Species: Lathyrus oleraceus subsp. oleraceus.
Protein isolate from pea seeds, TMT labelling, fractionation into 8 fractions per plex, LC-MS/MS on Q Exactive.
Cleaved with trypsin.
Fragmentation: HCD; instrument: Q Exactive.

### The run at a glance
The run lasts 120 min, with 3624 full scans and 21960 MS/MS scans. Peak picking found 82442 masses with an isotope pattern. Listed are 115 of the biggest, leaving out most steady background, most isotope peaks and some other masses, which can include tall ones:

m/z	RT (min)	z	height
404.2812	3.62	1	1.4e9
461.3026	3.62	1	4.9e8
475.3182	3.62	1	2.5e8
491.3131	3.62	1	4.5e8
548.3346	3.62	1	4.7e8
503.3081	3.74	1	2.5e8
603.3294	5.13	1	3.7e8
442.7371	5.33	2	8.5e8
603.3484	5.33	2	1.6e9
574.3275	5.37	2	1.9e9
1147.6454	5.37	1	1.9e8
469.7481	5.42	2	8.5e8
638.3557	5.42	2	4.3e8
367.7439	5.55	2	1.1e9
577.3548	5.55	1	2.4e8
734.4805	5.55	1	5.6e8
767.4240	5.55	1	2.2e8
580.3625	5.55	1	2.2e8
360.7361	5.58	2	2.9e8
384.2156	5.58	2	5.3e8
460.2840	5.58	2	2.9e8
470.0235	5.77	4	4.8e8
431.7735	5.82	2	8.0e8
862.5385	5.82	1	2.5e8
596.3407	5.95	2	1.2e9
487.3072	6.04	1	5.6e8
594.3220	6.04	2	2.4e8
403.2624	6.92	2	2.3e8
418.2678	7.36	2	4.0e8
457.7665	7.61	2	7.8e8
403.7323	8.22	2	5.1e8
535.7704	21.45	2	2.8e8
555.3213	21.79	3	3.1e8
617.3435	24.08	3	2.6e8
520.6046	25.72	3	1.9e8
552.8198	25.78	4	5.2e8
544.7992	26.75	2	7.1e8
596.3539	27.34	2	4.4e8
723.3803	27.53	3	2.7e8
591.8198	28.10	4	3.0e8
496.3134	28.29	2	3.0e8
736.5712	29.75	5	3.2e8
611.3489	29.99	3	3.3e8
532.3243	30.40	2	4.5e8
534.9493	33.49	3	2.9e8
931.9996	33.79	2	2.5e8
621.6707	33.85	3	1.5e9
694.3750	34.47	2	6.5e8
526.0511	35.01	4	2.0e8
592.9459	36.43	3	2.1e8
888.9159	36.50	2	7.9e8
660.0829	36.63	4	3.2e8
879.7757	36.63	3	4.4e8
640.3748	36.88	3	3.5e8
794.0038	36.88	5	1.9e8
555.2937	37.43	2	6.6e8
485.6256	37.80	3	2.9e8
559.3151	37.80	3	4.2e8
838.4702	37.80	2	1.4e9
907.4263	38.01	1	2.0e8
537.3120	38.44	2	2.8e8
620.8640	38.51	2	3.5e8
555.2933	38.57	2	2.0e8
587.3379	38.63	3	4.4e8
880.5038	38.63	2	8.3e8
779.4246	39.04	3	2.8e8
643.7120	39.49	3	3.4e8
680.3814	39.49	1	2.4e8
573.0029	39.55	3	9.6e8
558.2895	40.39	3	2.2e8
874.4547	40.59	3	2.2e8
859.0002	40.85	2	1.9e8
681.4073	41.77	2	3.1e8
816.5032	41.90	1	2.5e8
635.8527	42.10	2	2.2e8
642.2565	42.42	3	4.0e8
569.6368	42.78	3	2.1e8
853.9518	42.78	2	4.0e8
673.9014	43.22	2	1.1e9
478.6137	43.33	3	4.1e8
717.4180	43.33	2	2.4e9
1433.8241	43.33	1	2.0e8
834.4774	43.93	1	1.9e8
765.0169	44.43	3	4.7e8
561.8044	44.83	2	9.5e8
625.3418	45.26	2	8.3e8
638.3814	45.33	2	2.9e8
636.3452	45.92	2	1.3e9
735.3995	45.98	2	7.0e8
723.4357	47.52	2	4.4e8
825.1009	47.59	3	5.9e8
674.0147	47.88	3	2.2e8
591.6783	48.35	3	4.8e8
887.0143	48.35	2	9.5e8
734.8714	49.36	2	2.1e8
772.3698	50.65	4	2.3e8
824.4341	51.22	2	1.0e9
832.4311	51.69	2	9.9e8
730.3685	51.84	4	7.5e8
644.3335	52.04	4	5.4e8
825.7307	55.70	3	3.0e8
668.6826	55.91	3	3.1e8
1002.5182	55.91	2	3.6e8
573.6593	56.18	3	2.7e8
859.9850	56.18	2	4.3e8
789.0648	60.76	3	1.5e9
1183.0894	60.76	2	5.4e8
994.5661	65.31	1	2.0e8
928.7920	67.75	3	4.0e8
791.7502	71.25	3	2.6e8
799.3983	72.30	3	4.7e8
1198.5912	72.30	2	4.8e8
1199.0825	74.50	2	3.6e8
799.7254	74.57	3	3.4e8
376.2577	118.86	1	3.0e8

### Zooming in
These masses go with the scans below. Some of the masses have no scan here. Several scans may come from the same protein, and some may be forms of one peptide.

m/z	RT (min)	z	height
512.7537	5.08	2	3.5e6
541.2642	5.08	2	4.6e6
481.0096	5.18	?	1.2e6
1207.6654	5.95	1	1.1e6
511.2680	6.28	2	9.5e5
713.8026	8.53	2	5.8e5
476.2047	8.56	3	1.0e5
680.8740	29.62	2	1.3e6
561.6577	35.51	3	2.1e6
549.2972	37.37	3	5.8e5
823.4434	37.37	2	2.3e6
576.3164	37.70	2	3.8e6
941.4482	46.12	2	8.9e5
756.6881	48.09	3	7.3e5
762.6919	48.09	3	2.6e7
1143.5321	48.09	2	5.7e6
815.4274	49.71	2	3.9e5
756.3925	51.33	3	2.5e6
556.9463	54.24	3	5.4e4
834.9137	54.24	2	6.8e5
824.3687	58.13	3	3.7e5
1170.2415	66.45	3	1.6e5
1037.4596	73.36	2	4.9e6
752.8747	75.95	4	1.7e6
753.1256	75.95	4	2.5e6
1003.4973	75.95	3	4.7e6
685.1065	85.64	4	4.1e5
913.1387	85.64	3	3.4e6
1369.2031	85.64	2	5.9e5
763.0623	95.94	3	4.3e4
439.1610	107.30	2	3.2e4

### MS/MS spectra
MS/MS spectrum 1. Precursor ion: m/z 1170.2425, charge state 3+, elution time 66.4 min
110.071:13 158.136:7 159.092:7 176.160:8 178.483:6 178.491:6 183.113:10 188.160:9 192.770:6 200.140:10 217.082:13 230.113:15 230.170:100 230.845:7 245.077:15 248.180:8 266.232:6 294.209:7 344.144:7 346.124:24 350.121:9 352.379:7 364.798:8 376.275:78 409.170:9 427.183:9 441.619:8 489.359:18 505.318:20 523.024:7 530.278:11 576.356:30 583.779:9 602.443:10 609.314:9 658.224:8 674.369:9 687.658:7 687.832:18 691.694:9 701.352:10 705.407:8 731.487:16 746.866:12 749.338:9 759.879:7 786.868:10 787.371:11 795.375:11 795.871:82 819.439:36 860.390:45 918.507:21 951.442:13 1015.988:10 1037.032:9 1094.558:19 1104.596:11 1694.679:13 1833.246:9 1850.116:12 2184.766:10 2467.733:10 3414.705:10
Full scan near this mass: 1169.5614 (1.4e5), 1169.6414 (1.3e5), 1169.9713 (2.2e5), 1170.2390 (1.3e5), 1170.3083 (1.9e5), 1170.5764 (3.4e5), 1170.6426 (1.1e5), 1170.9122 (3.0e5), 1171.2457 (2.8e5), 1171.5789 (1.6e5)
Rank 1: [+229.1629]-EGSGR[+14.0157]GNWGTETDEVTQVTDEVVNEAEK[+229.1629]
Estimated confidence: outside chance, 15%
Alternatives: [+229.1629]-E[+14.0157]GSGRGNWGTETDEVTQVTDEVVNEAEK[+229.1629] [outside chance, 10%]; [+229.1629]-EGSGRGNWGTE[+14.0157]TDEVTQVTDEVVNEAEK[+229.1629] [outside chance, 10%]
Same sequence; the site is what is uncertain.
From: Hyaluronan/mRNA-binding protein domain-containing protein (KIW84_033284, A0A9D4XWH1), if the peptide is right
Labelled peaks for the first candidate:
ion	m/z
y1	376.275
y2	505.318
y3	576.356
y5	819.439
y6	918.507
b11^2	687.832
b13^2	795.871
b14^2	860.390
b13-18^2	786.868
b16-18^2	951.442
int(DEV)	344.144
int(ETD)	346.124
W immonium	159.092
cleaved tag	230.170
b13-18^2+i	787.371

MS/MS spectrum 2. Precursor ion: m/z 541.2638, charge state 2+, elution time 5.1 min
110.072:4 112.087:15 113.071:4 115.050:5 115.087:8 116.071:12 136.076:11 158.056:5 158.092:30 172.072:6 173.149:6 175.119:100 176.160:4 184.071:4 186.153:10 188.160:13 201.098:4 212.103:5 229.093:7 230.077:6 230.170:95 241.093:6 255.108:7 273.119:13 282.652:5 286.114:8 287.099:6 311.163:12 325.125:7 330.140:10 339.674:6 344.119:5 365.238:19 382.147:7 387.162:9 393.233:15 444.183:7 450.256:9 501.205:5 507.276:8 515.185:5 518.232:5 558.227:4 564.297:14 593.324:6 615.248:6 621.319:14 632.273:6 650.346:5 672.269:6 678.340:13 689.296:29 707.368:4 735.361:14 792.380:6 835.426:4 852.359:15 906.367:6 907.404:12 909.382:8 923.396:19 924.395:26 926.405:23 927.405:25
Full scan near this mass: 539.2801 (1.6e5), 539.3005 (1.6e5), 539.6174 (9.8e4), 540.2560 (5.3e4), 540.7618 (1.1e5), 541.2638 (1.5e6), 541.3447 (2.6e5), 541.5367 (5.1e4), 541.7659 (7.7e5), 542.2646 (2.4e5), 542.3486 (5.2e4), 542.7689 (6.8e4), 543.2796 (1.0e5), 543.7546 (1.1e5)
Rank 1: [+229.1629]-YGGGGGGGDR
Estimated confidence: secure, 99%
Alternatives: n/a
From: RRM domain-containing protein (KIW84_074271, A0A9D4VTL5)
Labelled peaks:
ion	m/z
y1	175.119
y6	518.232
y8	632.273
y9	689.296
b1	393.233
b2	450.256
b3	507.276
b4	564.297
b5	621.319
b6	678.340
b7	735.361
b8	792.380
b9	907.404
y1-17	158.092
y2-17	273.119
y3-17	330.140
y4-17	387.162
y5-17	444.183
y6-17	501.205
y7-17	558.227
y8-17	615.248
y9-17	672.269
a1	365.238
a5	593.324
a6	650.346
a7	707.368
int(GG)	115.050
int(GGG)	172.072
int(GGGG)	229.093
int(GGD)	230.077
int(GGGD)	287.099
R-17 immonium	112.087
Y immonium	136.076
cleaved tag	230.170

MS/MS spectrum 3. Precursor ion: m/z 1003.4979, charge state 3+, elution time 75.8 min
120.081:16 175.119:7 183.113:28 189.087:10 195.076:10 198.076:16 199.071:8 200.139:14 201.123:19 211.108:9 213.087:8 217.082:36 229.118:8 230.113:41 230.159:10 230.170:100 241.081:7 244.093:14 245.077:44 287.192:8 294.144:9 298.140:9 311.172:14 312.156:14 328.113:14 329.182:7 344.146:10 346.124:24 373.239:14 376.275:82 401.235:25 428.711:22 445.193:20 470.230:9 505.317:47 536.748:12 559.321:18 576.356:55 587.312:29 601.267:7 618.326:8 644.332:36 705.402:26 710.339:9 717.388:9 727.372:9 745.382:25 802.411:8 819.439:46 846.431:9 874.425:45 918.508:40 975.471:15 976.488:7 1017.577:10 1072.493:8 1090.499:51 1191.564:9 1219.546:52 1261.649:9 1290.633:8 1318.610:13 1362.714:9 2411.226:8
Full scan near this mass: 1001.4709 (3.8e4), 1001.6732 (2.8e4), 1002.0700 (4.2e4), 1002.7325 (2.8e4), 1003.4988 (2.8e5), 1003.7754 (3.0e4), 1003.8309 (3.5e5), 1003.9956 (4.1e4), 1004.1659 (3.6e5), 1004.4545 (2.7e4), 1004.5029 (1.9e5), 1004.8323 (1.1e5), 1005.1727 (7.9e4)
Rank 1: [+229.1629]-GNWGTETDEVTQVTDEVVNEAEK[+229.1629]
Estimated confidence: secure, 99%
Alternatives: n/a
From: Hyaluronan/mRNA-binding protein domain-containing protein (KIW84_033284, A0A9D4XWH1)
Labelled peaks:
ion	m/z
y1	376.275
y2	505.317
y3	576.356
y4	705.402
y5	819.439
y6	918.508
y7	1017.577
y9	1261.649
b1	287.192
b2	401.235
b3	587.312
b4	644.332
b5	745.382
b6	874.425
b7	975.471
b8	1090.499
b9	1219.546
b10	1318.610
y5-17	802.411
b5-18	727.372
b8-18	1072.493
a2	373.239
a3	559.321
a5	717.388
a6	846.431
int(VT-18)	183.113
int(TD-28)	189.087
int(TD-18)	199.071
int(VT)	201.123
int(EV-18)	211.108
int(TD)	217.082
int(EV)	229.118
int(TQ)	230.113
int(NE)	244.093
int(DE)	245.077
int(VTQ-18)	311.172
int(ETD-18)	328.113
int(VTQ)	329.182
int(DEV)	344.146
int(ETD)	346.124
int(TDEV)	445.193
cleaved tag	230.170

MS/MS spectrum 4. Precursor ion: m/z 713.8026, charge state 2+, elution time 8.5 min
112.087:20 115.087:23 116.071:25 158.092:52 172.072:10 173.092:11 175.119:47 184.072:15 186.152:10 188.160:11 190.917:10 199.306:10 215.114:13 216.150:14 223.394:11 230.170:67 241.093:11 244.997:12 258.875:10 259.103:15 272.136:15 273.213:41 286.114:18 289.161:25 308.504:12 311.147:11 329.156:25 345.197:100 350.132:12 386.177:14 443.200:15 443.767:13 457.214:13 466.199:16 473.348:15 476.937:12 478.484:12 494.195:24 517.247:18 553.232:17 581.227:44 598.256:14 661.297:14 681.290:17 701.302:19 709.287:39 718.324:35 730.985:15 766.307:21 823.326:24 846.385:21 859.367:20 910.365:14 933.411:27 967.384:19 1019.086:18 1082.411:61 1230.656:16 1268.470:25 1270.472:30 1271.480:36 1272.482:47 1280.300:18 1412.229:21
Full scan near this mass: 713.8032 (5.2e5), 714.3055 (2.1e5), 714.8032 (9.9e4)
Rank 1: [+229.1629]-DC[+45.9877]SQGGSGGGGGGR
Estimated confidence: probable, 90%
Alternatives: n/a
From: Uncharacterized protein (KIW84_073946, A0A9D4VQJ5)
Labelled peaks:
ion	m/z
y1	175.119
y3	289.161
y7	517.247
y9	661.297
y10	718.324
y11	846.385
y12	933.411
y13	1082.411
b1	345.197
b2	494.195
b3	581.227
b4	709.287
b5	766.307
b6	823.326
b7	910.365
b8	967.384
y1-17	158.092
y2-17	215.114
y3-17	272.136
y4-17	329.156
y5-17	386.177
y6-17	443.200
y10-17	701.302
a2	466.199
a3	553.232
a4	681.290
int(GGG)	172.072
int(GGSG)	259.103
R-17 immonium	112.087
cleaved tag	230.170

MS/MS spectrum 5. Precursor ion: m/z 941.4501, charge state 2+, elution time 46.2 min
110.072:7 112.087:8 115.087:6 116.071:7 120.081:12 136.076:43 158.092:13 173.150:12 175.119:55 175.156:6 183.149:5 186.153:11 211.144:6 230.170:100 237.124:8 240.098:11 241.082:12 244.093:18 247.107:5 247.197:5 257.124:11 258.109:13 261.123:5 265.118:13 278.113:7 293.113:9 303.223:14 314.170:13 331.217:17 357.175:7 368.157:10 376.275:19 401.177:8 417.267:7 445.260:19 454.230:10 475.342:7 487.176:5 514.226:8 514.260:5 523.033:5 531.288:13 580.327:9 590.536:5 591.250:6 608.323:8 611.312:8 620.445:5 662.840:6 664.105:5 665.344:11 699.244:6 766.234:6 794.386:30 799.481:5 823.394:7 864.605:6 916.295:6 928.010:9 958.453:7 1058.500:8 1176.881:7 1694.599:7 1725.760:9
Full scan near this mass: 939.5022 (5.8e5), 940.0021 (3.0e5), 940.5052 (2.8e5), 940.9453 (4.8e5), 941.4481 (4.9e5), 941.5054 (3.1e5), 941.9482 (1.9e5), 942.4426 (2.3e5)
Rank 1: [+229.1629]-TNYGEYTYENLER as its M+1 isotope
Estimated confidence: secure, 99%
Alternatives: n/a
From: NAD-dependent epimerase/dehydratase domain-containing protein (KIW84_063948, A0A9D4WA96)
Labelled peaks:
ion	m/z
y1	175.119
y4	531.288
y6	823.394
b1	331.217
b2	445.260
b3	608.323
b4	665.344
b5	794.386
b7	1058.500
y1-17	158.092
y4-17	514.260
a1	303.223
a2	417.267
a3	580.327
int(ENL)	357.175
R-17 immonium	112.087
Y immonium	136.076
cleaved tag	230.170

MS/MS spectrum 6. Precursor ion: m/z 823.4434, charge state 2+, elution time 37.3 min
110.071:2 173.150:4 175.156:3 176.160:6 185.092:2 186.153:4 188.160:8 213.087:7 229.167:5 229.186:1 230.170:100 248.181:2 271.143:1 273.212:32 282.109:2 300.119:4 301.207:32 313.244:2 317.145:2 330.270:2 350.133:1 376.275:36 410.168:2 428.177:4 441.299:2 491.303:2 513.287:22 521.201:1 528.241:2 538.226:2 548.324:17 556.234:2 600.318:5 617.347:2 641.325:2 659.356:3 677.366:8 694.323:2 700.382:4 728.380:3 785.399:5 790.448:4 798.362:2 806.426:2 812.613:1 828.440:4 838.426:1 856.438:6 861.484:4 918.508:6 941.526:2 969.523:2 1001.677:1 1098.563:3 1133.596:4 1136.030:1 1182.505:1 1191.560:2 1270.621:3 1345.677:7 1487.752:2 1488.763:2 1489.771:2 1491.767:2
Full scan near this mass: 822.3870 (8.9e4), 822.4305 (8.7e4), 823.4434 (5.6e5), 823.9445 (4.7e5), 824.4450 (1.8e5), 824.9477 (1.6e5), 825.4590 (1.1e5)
Rank 1: [+229.1629]-APDSQGALEGDK[+229.1629]
Estimated confidence: secure, 99%
Alternatives: n/a
From: Hyaluronan/mRNA-binding protein domain-containing protein (KIW84_033284, A0A9D4XWH1)
Labelled peaks:
ion	m/z
y1	376.275
y2	491.303
y3	548.324
y4	677.366
y5	790.448
y6	861.484
y7	918.508
y9	1133.596
y11	1345.677
b1	301.207
b3	513.287
b4	600.318
b5	728.380
b6	785.399
b7	856.438
b8	969.523
b9	1098.563
b11	1270.621
y4-18	659.356
b7-18	838.426
a1	273.212
a5	700.382
a7	828.440
a8	941.526
int(PD-28)	185.092
int(PD)	213.087
int(PDS-18)	282.109
int(PDS)	300.119
int(PDSQ)	428.177
int(PDSQGA)	556.234
cleaved tag	230.170

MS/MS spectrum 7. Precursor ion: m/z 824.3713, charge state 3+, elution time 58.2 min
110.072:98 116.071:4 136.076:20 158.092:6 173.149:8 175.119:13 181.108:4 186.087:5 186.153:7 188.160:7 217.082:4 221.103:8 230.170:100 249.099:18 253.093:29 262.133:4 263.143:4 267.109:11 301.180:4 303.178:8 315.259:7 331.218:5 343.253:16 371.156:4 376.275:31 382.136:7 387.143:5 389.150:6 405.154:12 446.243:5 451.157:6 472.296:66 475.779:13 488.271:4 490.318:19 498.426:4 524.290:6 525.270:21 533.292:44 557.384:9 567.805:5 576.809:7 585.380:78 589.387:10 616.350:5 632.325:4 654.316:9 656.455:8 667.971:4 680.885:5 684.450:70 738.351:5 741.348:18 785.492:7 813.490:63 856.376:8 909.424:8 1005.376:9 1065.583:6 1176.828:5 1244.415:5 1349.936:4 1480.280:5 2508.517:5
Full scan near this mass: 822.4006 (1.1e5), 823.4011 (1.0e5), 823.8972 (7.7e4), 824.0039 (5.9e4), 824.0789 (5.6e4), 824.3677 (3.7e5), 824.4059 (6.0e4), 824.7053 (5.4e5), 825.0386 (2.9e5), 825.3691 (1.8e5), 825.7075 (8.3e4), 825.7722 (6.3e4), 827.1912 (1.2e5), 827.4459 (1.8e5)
Rank 1: [+229.1629]-LELVEHDSEGQC[+45.9877]DSEC[+45.9877]K[+229.1629]
Estimated confidence: probable, 90%
Alternatives: n/a
From: Saposin B-type domain-containing protein (KIW84_011263, A0A9D4YM86)
Labelled peaks:
ion	m/z
y1	376.275
y2	525.270
y2^2	263.143
y3	654.316
y4	741.348
y5	856.376
y6	1005.376
b1	343.253
b2	472.296
b3	585.380
b4	684.450
b5	813.490
b6^2	475.779
b7	1065.583
b7^2	533.292
b8^2	576.809
b7-18^2	524.290
b8-18^2	567.805
b9-18^2	632.325
a1	315.259
a3	557.384
a4	656.455
a5	785.492
int(GQ-28)	158.092
int(GQ)	186.087
int(SE)	217.082
int(EH-18)	249.099
int(HD)	253.093
int(EH)	267.109
int(EHD)	382.136
H immonium	110.072
cleaved tag	230.170

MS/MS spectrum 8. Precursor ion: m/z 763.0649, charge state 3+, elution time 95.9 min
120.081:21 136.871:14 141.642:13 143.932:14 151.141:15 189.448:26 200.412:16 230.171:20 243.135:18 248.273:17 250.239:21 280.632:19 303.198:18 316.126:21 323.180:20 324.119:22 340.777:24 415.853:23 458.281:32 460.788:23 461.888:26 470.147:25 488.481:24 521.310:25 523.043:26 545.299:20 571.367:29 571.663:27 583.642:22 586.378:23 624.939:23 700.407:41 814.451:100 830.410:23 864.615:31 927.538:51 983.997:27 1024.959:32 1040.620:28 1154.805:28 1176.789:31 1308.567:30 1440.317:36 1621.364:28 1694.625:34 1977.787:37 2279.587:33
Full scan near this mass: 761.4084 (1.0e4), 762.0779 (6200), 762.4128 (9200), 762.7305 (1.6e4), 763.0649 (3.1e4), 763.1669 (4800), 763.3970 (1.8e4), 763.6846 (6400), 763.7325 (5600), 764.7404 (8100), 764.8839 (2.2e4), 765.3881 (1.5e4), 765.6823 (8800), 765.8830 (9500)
Rank 1: [+229.1629]-VELENLLLEVENNSEANGA as its M+1 isotope
Estimated confidence: favoured, 80%
Alternatives: n/a
From: non-specific serine/threonine protein kinase (KIW84_065230, A0A9D4WG37), if the peptide is right
Labelled peaks:
ion	m/z
b2	458.281
b3	571.367
b4	700.407
b5	814.451
b6	927.538
b7	1040.620
int(NNS)	316.126
cleaved tag	230.171

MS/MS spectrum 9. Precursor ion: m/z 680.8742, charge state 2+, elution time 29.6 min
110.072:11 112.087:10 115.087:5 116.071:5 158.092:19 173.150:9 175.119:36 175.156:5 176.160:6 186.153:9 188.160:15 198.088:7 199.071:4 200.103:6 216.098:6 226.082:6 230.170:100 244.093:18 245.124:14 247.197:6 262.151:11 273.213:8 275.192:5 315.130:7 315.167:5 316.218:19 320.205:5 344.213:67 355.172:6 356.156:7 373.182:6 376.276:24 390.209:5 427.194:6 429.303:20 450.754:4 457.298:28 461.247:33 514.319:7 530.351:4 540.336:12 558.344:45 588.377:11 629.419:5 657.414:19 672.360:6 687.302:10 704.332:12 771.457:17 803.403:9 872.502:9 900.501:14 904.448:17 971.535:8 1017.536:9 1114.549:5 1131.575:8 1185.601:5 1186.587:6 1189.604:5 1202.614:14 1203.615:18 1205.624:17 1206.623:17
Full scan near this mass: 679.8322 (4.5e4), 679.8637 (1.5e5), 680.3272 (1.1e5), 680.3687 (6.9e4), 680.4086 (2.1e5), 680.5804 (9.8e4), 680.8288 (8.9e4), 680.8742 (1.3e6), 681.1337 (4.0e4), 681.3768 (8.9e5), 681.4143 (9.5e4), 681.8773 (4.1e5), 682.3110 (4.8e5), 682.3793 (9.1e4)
Rank 1: [+229.1629]-NITVNEAQSR
Estimated confidence: secure, 99%
Alternatives: n/a
From: RRM domain-containing protein (KIW84_074271, A0A9D4VTL5)
Labelled peaks:
ion	m/z
y1	175.119
y2	262.151
y3	390.209
y4	461.247
y6	704.332
y7	803.403
y8	904.448
y9	1017.536
b1	344.213
b2	457.298
b3	558.344
b4	657.414
b5	771.457
b6	900.501
b7	971.535
y1-17	158.092
y2-17	245.124
y3-17	373.182
y6-17	687.302
b3-18	540.336
a1	316.218
a2	429.303
a3	530.351
a4	629.419
a6	872.502
precursor-17^2	672.360
int(QS-18)	198.088
int(AQ)	200.103
int(QS)	216.098
int(NE-18)	226.082
int(NE)	244.093
int(NEA)	315.130
int(TVN)	315.167
R-17 immonium	112.087
cleaved tag	230.170

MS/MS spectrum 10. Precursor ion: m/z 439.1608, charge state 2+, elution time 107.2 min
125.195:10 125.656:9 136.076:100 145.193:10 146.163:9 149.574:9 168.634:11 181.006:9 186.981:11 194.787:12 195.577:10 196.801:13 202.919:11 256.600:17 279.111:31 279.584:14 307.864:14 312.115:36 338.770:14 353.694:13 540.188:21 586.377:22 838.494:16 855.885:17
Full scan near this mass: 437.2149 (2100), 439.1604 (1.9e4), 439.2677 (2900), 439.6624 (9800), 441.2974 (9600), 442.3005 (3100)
Rank 1: none found

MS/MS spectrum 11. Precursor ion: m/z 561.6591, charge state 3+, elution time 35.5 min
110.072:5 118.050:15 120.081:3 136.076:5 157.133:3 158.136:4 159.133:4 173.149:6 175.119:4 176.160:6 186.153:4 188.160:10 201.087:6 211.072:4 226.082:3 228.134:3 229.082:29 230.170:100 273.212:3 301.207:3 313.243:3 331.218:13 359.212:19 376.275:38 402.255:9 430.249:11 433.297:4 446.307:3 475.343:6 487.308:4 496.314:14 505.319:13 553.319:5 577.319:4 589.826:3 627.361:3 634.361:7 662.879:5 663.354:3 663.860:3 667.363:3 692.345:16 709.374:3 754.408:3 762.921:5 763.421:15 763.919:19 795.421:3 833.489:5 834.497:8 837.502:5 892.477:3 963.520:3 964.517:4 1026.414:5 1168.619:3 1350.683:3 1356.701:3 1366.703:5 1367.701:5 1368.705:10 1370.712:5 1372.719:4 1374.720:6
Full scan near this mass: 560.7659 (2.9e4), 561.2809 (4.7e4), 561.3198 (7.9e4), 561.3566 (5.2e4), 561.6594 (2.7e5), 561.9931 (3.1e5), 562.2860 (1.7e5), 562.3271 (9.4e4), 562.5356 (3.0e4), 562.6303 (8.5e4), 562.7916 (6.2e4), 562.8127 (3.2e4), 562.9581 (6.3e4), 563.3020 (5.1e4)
Rank 1: [+229.1629]-EAFDK[+229.1629]EEK[+229.1629]
Estimated confidence: secure, 98%
Alternatives: n/a
From: Hyaluronan/mRNA-binding protein domain-containing protein (KIW84_033284, A0A9D4XWH1)
Labelled peaks:
ion	m/z
y1	376.275
y2	505.319
y3	634.361
y4^2	496.314
y6^2	627.361
y7^2	662.879
b1	359.212
b2	430.249
b3	577.319
b4	692.345
b6^2	589.826
y2-18	487.308
a1	331.218
a2	402.255
F immonium	120.081
cleaved tag	230.170

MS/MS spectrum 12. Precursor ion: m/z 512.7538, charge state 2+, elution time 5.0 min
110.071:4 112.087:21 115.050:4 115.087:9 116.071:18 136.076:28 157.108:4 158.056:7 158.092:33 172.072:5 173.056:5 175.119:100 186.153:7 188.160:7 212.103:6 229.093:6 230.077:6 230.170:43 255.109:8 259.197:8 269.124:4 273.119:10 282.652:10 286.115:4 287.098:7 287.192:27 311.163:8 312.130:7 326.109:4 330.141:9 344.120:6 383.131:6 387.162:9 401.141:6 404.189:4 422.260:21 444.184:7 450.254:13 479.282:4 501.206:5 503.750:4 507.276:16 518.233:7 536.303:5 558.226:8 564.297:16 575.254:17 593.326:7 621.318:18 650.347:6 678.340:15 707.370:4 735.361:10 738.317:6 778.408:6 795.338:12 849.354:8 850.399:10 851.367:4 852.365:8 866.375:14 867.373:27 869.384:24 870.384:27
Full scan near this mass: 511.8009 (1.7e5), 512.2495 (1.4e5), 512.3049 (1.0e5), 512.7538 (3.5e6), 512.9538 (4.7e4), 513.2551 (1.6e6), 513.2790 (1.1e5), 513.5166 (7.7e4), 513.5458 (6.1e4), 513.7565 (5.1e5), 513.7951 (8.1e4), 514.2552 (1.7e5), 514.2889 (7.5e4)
Rank 1: [+229.1629]-GYGGGGGDR
Estimated confidence: secure, 99%
Alternatives: n/a
From: RRM domain-containing protein (KIW84_074271, A0A9D4VTL5)
Labelled peaks:
ion	m/z
y1	175.119
y4	404.189
y6	518.233
y7	575.254
y8	738.317
b1	287.192
b2	450.254
b3	507.276
b4	564.297
b5	621.318
b6	678.340
b7	735.361
y1-18	157.108
y1-17	158.092
y2-17	273.119
y3-17	330.141
y4-17	387.162
y5-17	444.184
y6-17	501.206
y7-17	558.226
a1	259.197
a2	422.260
a3	479.282
a4	536.303
a5	593.326
a6	650.347
a7	707.370
precursor-18^2	503.750
int(GG)	115.050
int(GGG)	172.072
int(GD)	173.056
int(GGGG)	229.093
int(GGD)	230.077
int(GGGD)	287.098
R-17 immonium	112.087
Y immonium	136.076
cleaved tag	230.170

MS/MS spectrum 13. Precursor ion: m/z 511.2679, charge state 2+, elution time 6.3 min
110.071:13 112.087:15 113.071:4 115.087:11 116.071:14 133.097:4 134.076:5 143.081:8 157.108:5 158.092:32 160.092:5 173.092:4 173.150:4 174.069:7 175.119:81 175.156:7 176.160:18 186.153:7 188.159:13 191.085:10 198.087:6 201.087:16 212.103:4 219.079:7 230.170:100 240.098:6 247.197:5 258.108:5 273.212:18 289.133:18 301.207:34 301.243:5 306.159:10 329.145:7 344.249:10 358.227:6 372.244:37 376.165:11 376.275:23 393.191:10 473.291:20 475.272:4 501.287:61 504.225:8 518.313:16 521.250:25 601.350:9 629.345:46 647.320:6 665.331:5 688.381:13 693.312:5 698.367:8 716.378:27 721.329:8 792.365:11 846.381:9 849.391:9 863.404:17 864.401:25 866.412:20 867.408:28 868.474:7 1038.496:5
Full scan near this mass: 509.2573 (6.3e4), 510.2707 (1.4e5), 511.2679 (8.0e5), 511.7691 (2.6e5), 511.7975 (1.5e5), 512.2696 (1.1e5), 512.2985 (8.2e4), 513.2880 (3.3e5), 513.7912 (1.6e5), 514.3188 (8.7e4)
Rank 1: [+229.1629]-AAEQSMR
Estimated confidence: secure, 99%
Alternatives: n/a
From: RRM domain-containing protein (KIW84_074271, A0A9D4VTL5)
Labelled peaks:
ion	m/z
y1	175.119
y2	306.159
y3	393.191
y4	521.250
y6	721.329
b1	301.207
b2	372.244
b3	501.287
b4	629.345
b5	716.378
y1-18	157.108
y1-17	158.092
y2-17	289.133
y3-17	376.165
y4-17	504.225
b5-18	698.367
a1	273.212
a2	344.249
a3	473.291
a4	601.350
a5	688.381
int(AE-28)	173.092
int(SM-28)	191.085
int(AE)	201.087
int(SM)	219.079
int(EQ-18)	240.098
int(EQ)	258.108
int(AEQ)	329.145
R-17 immonium	112.087
cleaved tag	230.170

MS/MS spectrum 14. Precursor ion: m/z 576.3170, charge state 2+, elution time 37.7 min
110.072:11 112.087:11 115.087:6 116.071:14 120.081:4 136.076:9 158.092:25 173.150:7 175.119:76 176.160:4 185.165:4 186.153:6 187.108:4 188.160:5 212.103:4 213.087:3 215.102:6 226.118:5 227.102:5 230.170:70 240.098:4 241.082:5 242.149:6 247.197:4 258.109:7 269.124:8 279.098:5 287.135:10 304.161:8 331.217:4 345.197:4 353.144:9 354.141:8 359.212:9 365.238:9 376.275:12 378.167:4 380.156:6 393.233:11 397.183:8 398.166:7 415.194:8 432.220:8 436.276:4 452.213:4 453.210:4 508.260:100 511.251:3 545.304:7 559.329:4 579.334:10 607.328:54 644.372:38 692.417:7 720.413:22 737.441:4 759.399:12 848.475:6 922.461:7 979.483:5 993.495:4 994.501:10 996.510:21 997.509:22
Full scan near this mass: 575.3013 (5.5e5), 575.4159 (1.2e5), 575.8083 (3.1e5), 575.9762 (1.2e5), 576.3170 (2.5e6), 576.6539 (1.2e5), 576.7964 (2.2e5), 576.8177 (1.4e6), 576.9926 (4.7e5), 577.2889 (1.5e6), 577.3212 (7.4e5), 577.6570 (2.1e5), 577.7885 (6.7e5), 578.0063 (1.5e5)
Rank 1: [+229.1629]-YDVIQER
Estimated confidence: secure, 99%
Alternatives: n/a
From: asparagine--tRNA ligase (KIW84_070547, A0A9D4VGH7)
Labelled peaks:
ion	m/z
y1	175.119
y2	304.161
y3	432.220
y4	545.304
y5	644.372
y6	759.399
b1	393.233
b2	508.260
b3	607.328
b4	720.413
b5	848.475
y1-17	158.092
y2-17	287.135
y3-17	415.194
a1	365.238
a3	579.334
a4	692.417
int(DV-28)	187.108
int(DV)	215.102
int(QE-18)	240.098
int(IQ)	242.149
int(QE)	258.109
R-17 immonium	112.087
Y immonium	136.076
cleaved tag	230.170

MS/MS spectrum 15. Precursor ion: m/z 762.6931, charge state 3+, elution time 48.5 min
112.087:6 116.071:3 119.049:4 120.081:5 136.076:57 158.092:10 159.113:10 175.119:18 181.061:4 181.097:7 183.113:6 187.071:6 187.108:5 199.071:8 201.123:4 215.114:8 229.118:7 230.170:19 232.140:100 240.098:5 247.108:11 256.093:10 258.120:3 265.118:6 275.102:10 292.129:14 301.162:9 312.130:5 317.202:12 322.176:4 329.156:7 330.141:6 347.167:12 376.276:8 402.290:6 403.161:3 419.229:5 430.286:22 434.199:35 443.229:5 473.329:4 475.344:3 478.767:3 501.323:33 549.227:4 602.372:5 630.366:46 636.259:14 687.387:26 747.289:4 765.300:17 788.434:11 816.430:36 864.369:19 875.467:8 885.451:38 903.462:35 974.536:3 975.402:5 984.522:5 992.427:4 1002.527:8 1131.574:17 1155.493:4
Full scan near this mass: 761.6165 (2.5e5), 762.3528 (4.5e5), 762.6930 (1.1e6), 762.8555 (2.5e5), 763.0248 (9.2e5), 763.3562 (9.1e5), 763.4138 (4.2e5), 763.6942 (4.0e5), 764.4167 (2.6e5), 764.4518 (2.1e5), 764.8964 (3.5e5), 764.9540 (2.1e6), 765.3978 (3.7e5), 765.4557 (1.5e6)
Rank 1: [+229.1629]-SLAEGESVEYQVESDSDGR
Estimated confidence: secure, 99%
Alternatives: n/a
From: Uncharacterized protein (KIW84_073946, A0A9D4VQJ5)
Labelled peaks:
ion	m/z
y1	175.119
y2	232.140
y3	347.167
y4	434.199
y5	549.227
y6	636.259
y7	765.300
y8	864.369
y9	992.427
y10	1155.493
b1	317.202
b2	430.286
b3	501.323
b4	630.366
b5	687.387
b6	816.430
b7	903.462
b8	1002.527
b9	1131.574
y1-17	158.092
y2-17	215.114
y3-18	329.156
y3-17	330.141
y7-18	747.289
y9-17	975.402
b7-18	885.451
b8-18	984.522
a2	402.290
a3	473.329
a4	602.372
a6	788.434
a7	875.467
a8	974.536
int(SV-28)	159.113
int(EG)	187.071
int(SV)	187.108
int(VE-28)	201.123
int(VE)	229.118
int(YQ)	292.129
R-17 immonium	112.087
Y immonium	136.076
cleaved tag	230.170

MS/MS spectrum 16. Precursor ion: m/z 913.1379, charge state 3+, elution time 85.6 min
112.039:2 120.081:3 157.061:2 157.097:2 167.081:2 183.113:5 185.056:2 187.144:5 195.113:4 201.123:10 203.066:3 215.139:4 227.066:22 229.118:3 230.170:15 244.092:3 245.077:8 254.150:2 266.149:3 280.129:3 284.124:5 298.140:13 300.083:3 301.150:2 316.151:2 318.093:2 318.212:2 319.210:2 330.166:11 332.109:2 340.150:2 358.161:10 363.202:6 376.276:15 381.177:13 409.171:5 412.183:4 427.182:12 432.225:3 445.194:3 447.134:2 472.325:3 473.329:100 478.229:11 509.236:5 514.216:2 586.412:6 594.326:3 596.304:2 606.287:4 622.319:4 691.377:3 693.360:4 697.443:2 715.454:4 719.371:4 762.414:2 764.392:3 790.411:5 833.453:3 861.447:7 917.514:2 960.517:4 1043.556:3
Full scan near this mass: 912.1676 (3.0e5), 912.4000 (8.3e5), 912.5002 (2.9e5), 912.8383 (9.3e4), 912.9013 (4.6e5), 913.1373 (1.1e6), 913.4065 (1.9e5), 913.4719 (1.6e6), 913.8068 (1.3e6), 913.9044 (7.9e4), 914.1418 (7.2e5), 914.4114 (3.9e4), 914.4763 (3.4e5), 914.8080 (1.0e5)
Rank 1: [+42.0106]-SDLSSPPPADQLAAVTLDSDEIPK[+229.1629]
Estimated confidence: probable, 90%
Alternatives: n/a
From: asparagine--tRNA ligase (KIW84_070547, A0A9D4VGH7)
Labelled peaks:
ion	m/z
y1	376.276
y2	473.329
y3	586.412
y4	715.454
y6	917.514
b2	245.077
b3	358.161
b4	445.194
y4-18	697.443
b2-18	227.066
b3-18	340.150
b4-18	427.182
b5-18	514.216
a3	330.166
int(LS-18)	183.113
int(DS-18)	185.056
int(TL-28)	187.144
int(PP)	195.113
int(LS)	201.123
int(DS)	203.066
int(TL)	215.139
int(DL)	229.118
int(DQ)	244.092
int(PPA)	266.149
int(PAD)	284.124
int(DLS-18)	298.140
int(DSD-18)	300.083
int(DLS)	316.151
int(DSD)	318.093
int(SDE)	332.109
int(PPPA)	363.202
int(PPAD)	381.177
int(PADQ)	412.183
int(DSDE)	447.134
int(PPPAD)	478.229
int(PPADQ)	509.236
int(PADQLA)	596.304
int(PPPADQ)	606.287
int(PPADQL)	622.319
cleaved tag	230.170

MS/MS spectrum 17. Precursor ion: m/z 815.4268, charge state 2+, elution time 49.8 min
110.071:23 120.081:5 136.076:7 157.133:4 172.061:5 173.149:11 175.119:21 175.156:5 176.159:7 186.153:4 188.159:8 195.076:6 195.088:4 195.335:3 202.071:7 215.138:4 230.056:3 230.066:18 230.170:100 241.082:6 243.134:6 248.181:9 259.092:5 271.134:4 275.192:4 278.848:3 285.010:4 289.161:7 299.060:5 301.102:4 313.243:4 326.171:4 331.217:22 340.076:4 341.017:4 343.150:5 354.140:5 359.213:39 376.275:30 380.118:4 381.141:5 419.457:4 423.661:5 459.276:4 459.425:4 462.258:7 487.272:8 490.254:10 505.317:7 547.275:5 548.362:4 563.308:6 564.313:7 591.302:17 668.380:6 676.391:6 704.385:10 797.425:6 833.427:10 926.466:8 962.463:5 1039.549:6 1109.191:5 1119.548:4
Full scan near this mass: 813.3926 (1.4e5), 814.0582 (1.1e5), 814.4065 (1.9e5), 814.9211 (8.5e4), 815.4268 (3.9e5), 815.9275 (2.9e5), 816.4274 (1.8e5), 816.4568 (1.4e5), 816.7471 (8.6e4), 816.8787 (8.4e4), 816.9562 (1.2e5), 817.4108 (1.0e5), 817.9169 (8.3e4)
Rank 1: [+229.1629]-EMTLEEYEK[+229.1629]
Estimated confidence: secure, 99%
Alternatives: n/a
From: Hyaluronan/mRNA-binding protein domain-containing protein (KIW84_033284, A0A9D4XWH1)
Labelled peaks:
ion	m/z
y1	376.275
y2	505.317
y3	668.380
y4	797.425
y5	926.466
y6	1039.549
b1	359.213
b2	490.254
b3	591.302
b4	704.385
b5	833.427
b6	962.463
a1	331.217
a2	462.258
a3	563.308
a4	676.391
Y immonium	136.076
cleaved tag	230.170

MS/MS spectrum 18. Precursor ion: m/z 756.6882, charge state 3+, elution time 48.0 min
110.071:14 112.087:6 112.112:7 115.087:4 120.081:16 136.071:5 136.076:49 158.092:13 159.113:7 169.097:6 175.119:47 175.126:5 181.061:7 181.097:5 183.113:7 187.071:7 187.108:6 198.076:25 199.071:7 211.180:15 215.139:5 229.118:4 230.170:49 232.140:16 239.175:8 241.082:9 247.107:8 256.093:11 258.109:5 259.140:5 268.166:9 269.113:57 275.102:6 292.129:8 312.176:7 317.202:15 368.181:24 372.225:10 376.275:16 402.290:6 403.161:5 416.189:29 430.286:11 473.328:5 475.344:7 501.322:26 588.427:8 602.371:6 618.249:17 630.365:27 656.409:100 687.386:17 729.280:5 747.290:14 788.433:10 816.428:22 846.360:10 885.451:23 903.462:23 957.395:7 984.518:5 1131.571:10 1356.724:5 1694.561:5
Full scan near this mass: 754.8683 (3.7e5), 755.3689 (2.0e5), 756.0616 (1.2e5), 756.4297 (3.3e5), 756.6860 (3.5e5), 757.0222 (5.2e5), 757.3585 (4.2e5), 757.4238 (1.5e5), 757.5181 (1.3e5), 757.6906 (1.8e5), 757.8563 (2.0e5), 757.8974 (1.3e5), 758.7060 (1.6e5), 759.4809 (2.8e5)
Rank 1: [+229.1629]-SLAEGESVEYQVESDSD[-18.0106]GR
Estimated confidence: uncertain, 45%
Alternatives: [+229.1629]-SLAEGESVEYQVESDS[-18.0106]DGR [uncertain, 40%]
Same sequence; the site is what is uncertain.
From: Uncharacterized protein (KIW84_073946, A0A9D4VQJ5)
Labelled peaks for the first candidate:
ion	m/z
y1	175.119
y2	232.140
y4	416.189
y6	618.249
y7	747.290
y8	846.360
b1	317.202
b2	430.286
b3	501.322
b4	630.365
b5	687.386
b6	816.428
b7	903.462
b9	1131.571
y1-17	158.092
y7-18	729.280
y9-17	957.395
b7-18	885.451
b8-18	984.518
a2	402.290
a3	473.328
a4	602.371
a6	788.433
int(SV-28)	159.113
int(SV-18)	169.097
int(EG)	187.071
int(SV)	187.108
int(VE)	229.118
int(AEG)	258.109
int(YQ)	292.129
R-17 immonium	112.087
Y immonium	136.076
cleaved tag	230.170

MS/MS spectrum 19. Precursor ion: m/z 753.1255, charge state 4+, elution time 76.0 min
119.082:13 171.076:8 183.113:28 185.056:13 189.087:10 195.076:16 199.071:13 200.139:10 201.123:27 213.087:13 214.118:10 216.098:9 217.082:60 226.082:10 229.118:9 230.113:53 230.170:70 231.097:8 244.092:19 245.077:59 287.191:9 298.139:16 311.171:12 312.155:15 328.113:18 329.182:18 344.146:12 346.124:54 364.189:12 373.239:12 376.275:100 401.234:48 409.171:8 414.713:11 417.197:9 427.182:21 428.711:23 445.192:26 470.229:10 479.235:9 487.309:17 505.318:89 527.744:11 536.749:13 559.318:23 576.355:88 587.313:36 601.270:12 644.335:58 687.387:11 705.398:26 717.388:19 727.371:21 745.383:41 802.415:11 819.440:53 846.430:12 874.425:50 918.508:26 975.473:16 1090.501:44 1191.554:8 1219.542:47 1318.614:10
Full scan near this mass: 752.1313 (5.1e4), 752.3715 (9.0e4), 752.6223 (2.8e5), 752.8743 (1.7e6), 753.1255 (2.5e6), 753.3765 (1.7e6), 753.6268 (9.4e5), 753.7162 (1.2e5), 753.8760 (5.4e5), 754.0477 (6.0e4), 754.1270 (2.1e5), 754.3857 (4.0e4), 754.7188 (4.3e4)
Rank 1: [+229.1629]-GNWGTETDEVTQVTDEVVNEAEK[+229.1629] as its M+1 isotope
Estimated confidence: secure, 98%
Alternatives: n/a
From: Hyaluronan/mRNA-binding protein domain-containing protein (KIW84_033284, A0A9D4XWH1)
Labelled peaks:
ion	m/z
y1	376.275
y2	505.318
y3	576.355
y4	705.398
y5	819.440
y6	918.508
b1	287.191
b2	401.234
b3	587.313
b4	644.335
b5	745.383
b6	874.425
b7	975.473
b8	1090.501
b9	1219.542
b10	1318.614
y2-18	487.309
y4-18	687.387
y5-17	802.415
b5-18	727.371
a2	373.239
a3	559.318
a5	717.388
a6	846.430
a9	1191.554
int(VT-18)	183.113
int(TD-28)	189.087
int(TD-18)	199.071
int(VT)	201.123
int(TE-18)	213.087
int(VN)	214.118
int(NE-28)	216.098
int(TD)	217.082
int(NE-18)	226.082
int(EV)	229.118
int(TQ)	230.113
int(TE)	231.097
int(NE)	244.092
int(DE)	245.077
int(VTQ-18)	311.171
int(ETD-18)	328.113
int(VTQ)	329.182
int(DEV)	344.146
int(ETD)	346.124
int(TDEV)	445.192
cleaved tag	230.170

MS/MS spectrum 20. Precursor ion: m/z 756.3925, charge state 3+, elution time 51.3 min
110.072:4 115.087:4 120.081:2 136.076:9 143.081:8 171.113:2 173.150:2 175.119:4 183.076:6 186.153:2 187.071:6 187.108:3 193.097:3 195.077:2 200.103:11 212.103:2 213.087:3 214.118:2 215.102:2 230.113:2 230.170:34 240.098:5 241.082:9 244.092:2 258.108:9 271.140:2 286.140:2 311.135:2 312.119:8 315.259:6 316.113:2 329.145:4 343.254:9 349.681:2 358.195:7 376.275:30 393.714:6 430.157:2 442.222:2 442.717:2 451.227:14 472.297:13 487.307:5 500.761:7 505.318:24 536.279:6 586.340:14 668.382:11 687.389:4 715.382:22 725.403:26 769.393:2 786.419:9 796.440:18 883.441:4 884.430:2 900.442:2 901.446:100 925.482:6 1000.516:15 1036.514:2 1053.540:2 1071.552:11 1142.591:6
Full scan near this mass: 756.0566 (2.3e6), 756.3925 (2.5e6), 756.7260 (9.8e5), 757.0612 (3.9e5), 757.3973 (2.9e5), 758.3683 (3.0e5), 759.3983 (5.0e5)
Rank 1: [+229.1629]-IENEADVAAAQEAGYEK[+229.1629] as its M+1 isotope
Estimated confidence: secure, 99%
Alternatives: n/a
From: Delta-1-pyrroline-5-carboxylate synthase (KIW84_053650, A0A9D4WVI4)
Labelled peaks:
ion	m/z
y1	376.275
y2	505.318
y3	668.382
y4	725.403
y5	796.440
y6	925.482
y7	1053.540
b1	343.254
b2	472.297
b3	586.340
b4	715.382
b5	786.419
b6	901.446
b7	1000.516
b8	1071.552
b9	1142.591
y2-18	487.307
y7-17	1036.514
b5-17	769.393
b6-18	883.441
a1	315.259
a4	687.389
int(AA-28)	115.087
int(AA)	143.081
int(VA)	171.113
int(AD)	187.071
int(DV-28)	187.108
int(AQ)	200.103
int(AAA)	214.118
int(DV)	215.102
int(QE-28)	230.113
int(QE-18)	240.098
int(EN)	244.092
int(QE)	258.108
int(AAQ)	271.140
int(ADV)	286.140
int(AQE-18)	311.135
int(EAD)	316.113
int(AQE)	329.145
int(NEAD)	430.157
Y immonium	136.076
cleaved tag	230.170

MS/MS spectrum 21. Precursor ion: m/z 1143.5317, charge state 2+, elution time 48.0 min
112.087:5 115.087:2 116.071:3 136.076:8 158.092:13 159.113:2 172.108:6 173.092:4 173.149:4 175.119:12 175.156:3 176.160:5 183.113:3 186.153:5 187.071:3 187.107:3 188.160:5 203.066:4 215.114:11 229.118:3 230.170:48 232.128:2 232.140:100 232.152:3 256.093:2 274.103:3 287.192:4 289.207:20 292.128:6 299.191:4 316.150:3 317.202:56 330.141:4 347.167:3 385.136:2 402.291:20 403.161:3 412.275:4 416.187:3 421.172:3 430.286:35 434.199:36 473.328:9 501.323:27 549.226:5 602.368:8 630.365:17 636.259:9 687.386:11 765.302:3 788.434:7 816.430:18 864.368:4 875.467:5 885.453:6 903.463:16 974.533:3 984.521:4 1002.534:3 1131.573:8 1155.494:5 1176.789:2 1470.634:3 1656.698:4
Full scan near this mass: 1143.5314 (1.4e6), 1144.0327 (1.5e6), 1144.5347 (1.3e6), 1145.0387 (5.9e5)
The same neutral mass as scan 15, at another charge. Shared peaks include that scan's y2, y3, y4, y5, y6, y7, y8 and y10.
Rank 1: [+229.1629]-SLAEGESVEYQVESDSDGR
Estimated confidence: secure, 99%
Alternatives: n/a
From: Uncharacterized protein (KIW84_073946, A0A9D4VQJ5)
Labelled peaks:
ion	m/z
y1	175.119
y2	232.140
y3	347.167
y4	434.199
y5	549.226
y6	636.259
y7	765.302
y8	864.368
y10	1155.494
y13	1470.634
y15	1656.698
b1	317.202
b2	430.286
b3	501.323
b4	630.365
b5	687.386
b6	816.430
b7	903.463
b8	1002.534
b9	1131.573
y1-17	158.092
y2-17	215.114
y3-17	330.141
y4-18	416.187
b2-18	412.275
b7-18	885.453
b8-18	984.521
a1	289.207
a2	402.291
a3	473.328
a4	602.368
a6	788.434
a7	875.467
a8	974.533
int(SV-28)	159.113
int(EG)	187.071
int(SV)	187.107
int(SD)	203.066
int(VE)	229.118
int(GES-18)	256.093
int(GES)	274.103
int(YQ)	292.128
int(ESV)	316.150
int(EYQ-18)	403.161
int(EYQ)	421.172
R-17 immonium	112.087
Y immonium	136.076
cleaved tag	230.170

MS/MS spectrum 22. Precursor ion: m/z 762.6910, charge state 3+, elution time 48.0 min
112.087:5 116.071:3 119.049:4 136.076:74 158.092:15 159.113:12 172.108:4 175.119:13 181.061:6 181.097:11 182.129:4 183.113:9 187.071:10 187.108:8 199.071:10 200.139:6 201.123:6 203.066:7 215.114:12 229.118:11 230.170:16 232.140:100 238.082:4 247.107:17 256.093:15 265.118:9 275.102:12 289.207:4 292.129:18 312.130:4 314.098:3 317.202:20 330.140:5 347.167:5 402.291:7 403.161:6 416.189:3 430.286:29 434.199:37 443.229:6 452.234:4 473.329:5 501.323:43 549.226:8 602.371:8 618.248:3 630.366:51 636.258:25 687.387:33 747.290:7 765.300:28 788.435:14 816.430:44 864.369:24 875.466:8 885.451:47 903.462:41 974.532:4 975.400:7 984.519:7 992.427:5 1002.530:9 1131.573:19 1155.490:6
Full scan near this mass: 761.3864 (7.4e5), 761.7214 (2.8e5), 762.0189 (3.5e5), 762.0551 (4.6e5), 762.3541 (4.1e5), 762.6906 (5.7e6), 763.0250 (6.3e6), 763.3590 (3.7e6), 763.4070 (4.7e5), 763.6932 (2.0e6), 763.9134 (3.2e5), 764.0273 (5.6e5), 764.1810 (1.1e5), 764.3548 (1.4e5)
The same neutral mass as scan 21, in a different charge state and at about the same time. Shared peaks include scan 21's y2, y3, y4, y5, y6, y7, y8 and y10.
Rank 1: [+229.1629]-SLAEGESVEYQVESDSDGR
Estimated confidence: secure, 99%
Alternatives: n/a
From: Uncharacterized protein (KIW84_073946, A0A9D4VQJ5)
Labelled peaks:
ion	m/z
y1	175.119
y2	232.140
y3	347.167
y4	434.199
y5	549.226
y6	636.258
y7	765.300
y8	864.369
y9	992.427
y10	1155.490
b1	317.202
b2	430.286
b3	501.323
b4	630.366
b5	687.387
b6	816.430
b7	903.462
b8	1002.530
b9	1131.573
y1-17	158.092
y2-17	215.114
y3-17	330.140
y4-18	416.189
y6-18	618.248
y7-18	747.290
y9-17	975.400
b7-18	885.451
b8-18	984.519
a1	289.207
a2	402.291
a3	473.329
a4	602.371
a6	788.435
a7	875.466
a8	974.532
int(SV-28)	159.113
int(EG)	187.071
int(SV)	187.108
int(VE-28)	201.123
int(SD)	203.066
int(VE)	229.118
int(YQ)	292.129
R-17 immonium	112.087
Y immonium	136.076
cleaved tag	230.170

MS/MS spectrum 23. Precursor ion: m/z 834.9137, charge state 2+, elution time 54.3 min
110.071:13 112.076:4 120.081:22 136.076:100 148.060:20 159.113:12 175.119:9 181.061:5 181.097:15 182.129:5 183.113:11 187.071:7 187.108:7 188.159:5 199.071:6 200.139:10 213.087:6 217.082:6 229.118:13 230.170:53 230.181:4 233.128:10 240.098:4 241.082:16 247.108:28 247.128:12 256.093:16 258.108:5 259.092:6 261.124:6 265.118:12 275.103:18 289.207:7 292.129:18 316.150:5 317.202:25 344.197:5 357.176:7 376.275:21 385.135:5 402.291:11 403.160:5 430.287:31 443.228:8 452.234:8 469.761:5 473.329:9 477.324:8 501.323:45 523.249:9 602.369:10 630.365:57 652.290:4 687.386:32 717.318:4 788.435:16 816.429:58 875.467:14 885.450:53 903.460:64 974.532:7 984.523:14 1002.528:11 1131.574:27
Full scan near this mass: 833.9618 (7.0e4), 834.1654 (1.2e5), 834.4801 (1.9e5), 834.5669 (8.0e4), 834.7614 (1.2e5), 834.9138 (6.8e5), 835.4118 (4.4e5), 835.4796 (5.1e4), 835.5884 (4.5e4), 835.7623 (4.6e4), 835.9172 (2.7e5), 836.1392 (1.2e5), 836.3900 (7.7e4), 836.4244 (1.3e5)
Compared with scan 21, the neutral mass is about 617.24 Da lighter. Shared peaks include scan 21's b2, b3, b4, b5, b6, b7, b8 and b9. Moved by the same mass: scan 21's y7 to 148.060 (y1 here), y8 to 247.128 (y2 here).
Rank 1: [+229.1629]-SLAEGESVEYQVE
Estimated confidence: secure, 99%
Alternatives: n/a
From: Uncharacterized protein (KIW84_073946, A0A9D4VQJ5)
Labelled peaks:
ion	m/z
y1	148.060
y2	247.128
b1	317.202
b2	430.287
b3	501.323
b4	630.365
b5	687.386
b6	816.429
b7	903.460
b8	1002.528
b9	1131.574
y2-18	229.118
y3-18	357.176
b7-18	885.450
b8-18	984.523
a1	289.207
a2	402.291
a3	473.329
a4	602.369
a6	788.435
a7	875.467
a8	974.532
int(SV-28)	159.113
int(EG)	187.071
int(SV)	187.108
int(ES-18)	199.071
int(ES)	217.082
int(AEG-18)	240.098
int(AEG)	258.108
int(YQ)	292.129
int(ESV)	316.150
Y immonium	136.076
cleaved tag	230.170

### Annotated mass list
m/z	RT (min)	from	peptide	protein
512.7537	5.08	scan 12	[+229.1629]-GYGGGGGDR	RRM domain-containing protein (A0A9D4VTL5)
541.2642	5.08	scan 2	[+229.1629]-YGGGGGGGDR	RRM domain-containing protein (A0A9D4VTL5)
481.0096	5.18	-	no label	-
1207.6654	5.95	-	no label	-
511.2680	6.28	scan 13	[+229.1629]-AAEQSMR	RRM domain-containing protein (A0A9D4VTL5)
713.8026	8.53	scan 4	[+229.1629]-DC[+45.9877]SQGGSGGGGGGR	Uncharacterized protein (A0A9D4VQJ5)
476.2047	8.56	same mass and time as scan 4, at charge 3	[+229.1629]-DC[+45.9877]SQGGSGGGGGGR	Uncharacterized protein (A0A9D4VQJ5)
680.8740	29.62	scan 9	[+229.1629]-NITVNEAQSR	RRM domain-containing protein (A0A9D4VTL5)
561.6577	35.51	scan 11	[+229.1629]-EAFDK[+229.1629]EEK[+229.1629]	Hyaluronan/mRNA-binding protein domain-containing protein (A0A9D4XWH1)
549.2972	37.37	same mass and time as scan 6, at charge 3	[+229.1629]-APDSQGALEGDK[+229.1629]	Hyaluronan/mRNA-binding protein domain-containing protein (A0A9D4XWH1)
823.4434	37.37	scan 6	[+229.1629]-APDSQGALEGDK[+229.1629]	Hyaluronan/mRNA-binding protein domain-containing protein (A0A9D4XWH1)
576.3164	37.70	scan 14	[+229.1629]-YDVIQER	asparagine--tRNA ligase (A0A9D4VGH7)
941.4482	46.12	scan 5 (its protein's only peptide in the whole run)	[+229.1629]-TNYGEYTYENLER as its M+1 isotope	NAD-dependent epimerase/dehydratase domain-containing protein (A0A9D4WA96) (rests on one peptide)
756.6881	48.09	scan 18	[+229.1629]-SLAEGESVEYQVESDSD[-18.0106]GR (site uncertain)	Uncharacterized protein (A0A9D4VQJ5)
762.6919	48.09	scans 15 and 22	[+229.1629]-SLAEGESVEYQVESDSDGR	Uncharacterized protein (A0A9D4VQJ5)
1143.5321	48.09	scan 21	[+229.1629]-SLAEGESVEYQVESDSDGR	Uncharacterized protein (A0A9D4VQJ5)
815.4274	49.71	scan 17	[+229.1629]-EMTLEEYEK[+229.1629]	Hyaluronan/mRNA-binding protein domain-containing protein (A0A9D4XWH1)
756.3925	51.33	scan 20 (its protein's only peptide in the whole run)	[+229.1629]-IENEADVAAAQEAGYEK[+229.1629] as its M+1 isotope	Delta-1-pyrroline-5-carboxylate synthase (A0A9D4WVI4) (rests on one peptide)
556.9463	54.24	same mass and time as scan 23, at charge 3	[+229.1629]-SLAEGESVEYQVE	Uncharacterized protein (A0A9D4VQJ5)
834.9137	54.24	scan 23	[+229.1629]-SLAEGESVEYQVE	Uncharacterized protein (A0A9D4VQJ5)
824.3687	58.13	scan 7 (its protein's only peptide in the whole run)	[+229.1629]-LELVEHDSEGQC[+45.9877]DSEC[+45.9877]K[+229.1629]	Saposin B-type domain-containing protein (A0A9D4YM86) (rests on one peptide)
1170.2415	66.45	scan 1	[+229.1629]-EGSGR[+14.0157]GNWGTETDEVTQVTDEVVNEAEK[+229.1629] (only a guess)	Hyaluronan/mRNA-binding protein domain-containing protein (A0A9D4XWH1), if the peptide is right
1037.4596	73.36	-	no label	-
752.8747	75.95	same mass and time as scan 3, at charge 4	[+229.1629]-GNWGTETDEVTQVTDEVVNEAEK[+229.1629]	Hyaluronan/mRNA-binding protein domain-containing protein (A0A9D4XWH1)
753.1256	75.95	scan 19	[+229.1629]-GNWGTETDEVTQVTDEVVNEAEK[+229.1629] as its M+1 isotope	Hyaluronan/mRNA-binding protein domain-containing protein (A0A9D4XWH1)
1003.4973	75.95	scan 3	[+229.1629]-GNWGTETDEVTQVTDEVVNEAEK[+229.1629]	Hyaluronan/mRNA-binding protein domain-containing protein (A0A9D4XWH1)
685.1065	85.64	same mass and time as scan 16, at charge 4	[+42.0106]-SDLSSPPPADQLAAVTLDSDEIPK[+229.1629]	asparagine--tRNA ligase (A0A9D4VGH7)
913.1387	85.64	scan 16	[+42.0106]-SDLSSPPPADQLAAVTLDSDEIPK[+229.1629]	asparagine--tRNA ligase (A0A9D4VGH7)
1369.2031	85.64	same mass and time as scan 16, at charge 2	[+42.0106]-SDLSSPPPADQLAAVTLDSDEIPK[+229.1629]	asparagine--tRNA ligase (A0A9D4VGH7)
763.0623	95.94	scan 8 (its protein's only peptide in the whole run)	[+229.1629]-VELENLLLEVENNSEANGA as its M+1 isotope (uncertain)	non-specific serine/threonine protein kinase (A0A9D4WG37), if the peptide is right (rests on one peptide)
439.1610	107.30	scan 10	no label	-

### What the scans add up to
- Scans 2, 9, 12 and 13: 4 peptides of RRM domain-containing protein (KIW84_074271, A0A9D4VTL5). These scans cover residues 77-83, 98-107 and 169-187 of its 221 residues.
- Scans 3, 6, 11, 17 and 19: 4 peptides of Hyaluronan/mRNA-binding protein domain-containing protein (KIW84_033284, A0A9D4XWH1). These scans cover residues 109-120, 177-199, 233-241 and 293-300 of its 366 residues. Scan 1 may belong here too.
- Scans 4, 15, 18, 21, 22 and 23: 3 peptides of Uncharacterized protein (KIW84_073946, A0A9D4VQJ5). These scans cover residues 44-62 and 161-174 of its 207 residues.
- Scans 14 and 16: 2 peptides of asparagine--tRNA ligase (KIW84_070547, A0A9D4VGH7). These scans cover residues 2-25 and 503-509 of its 569 residues.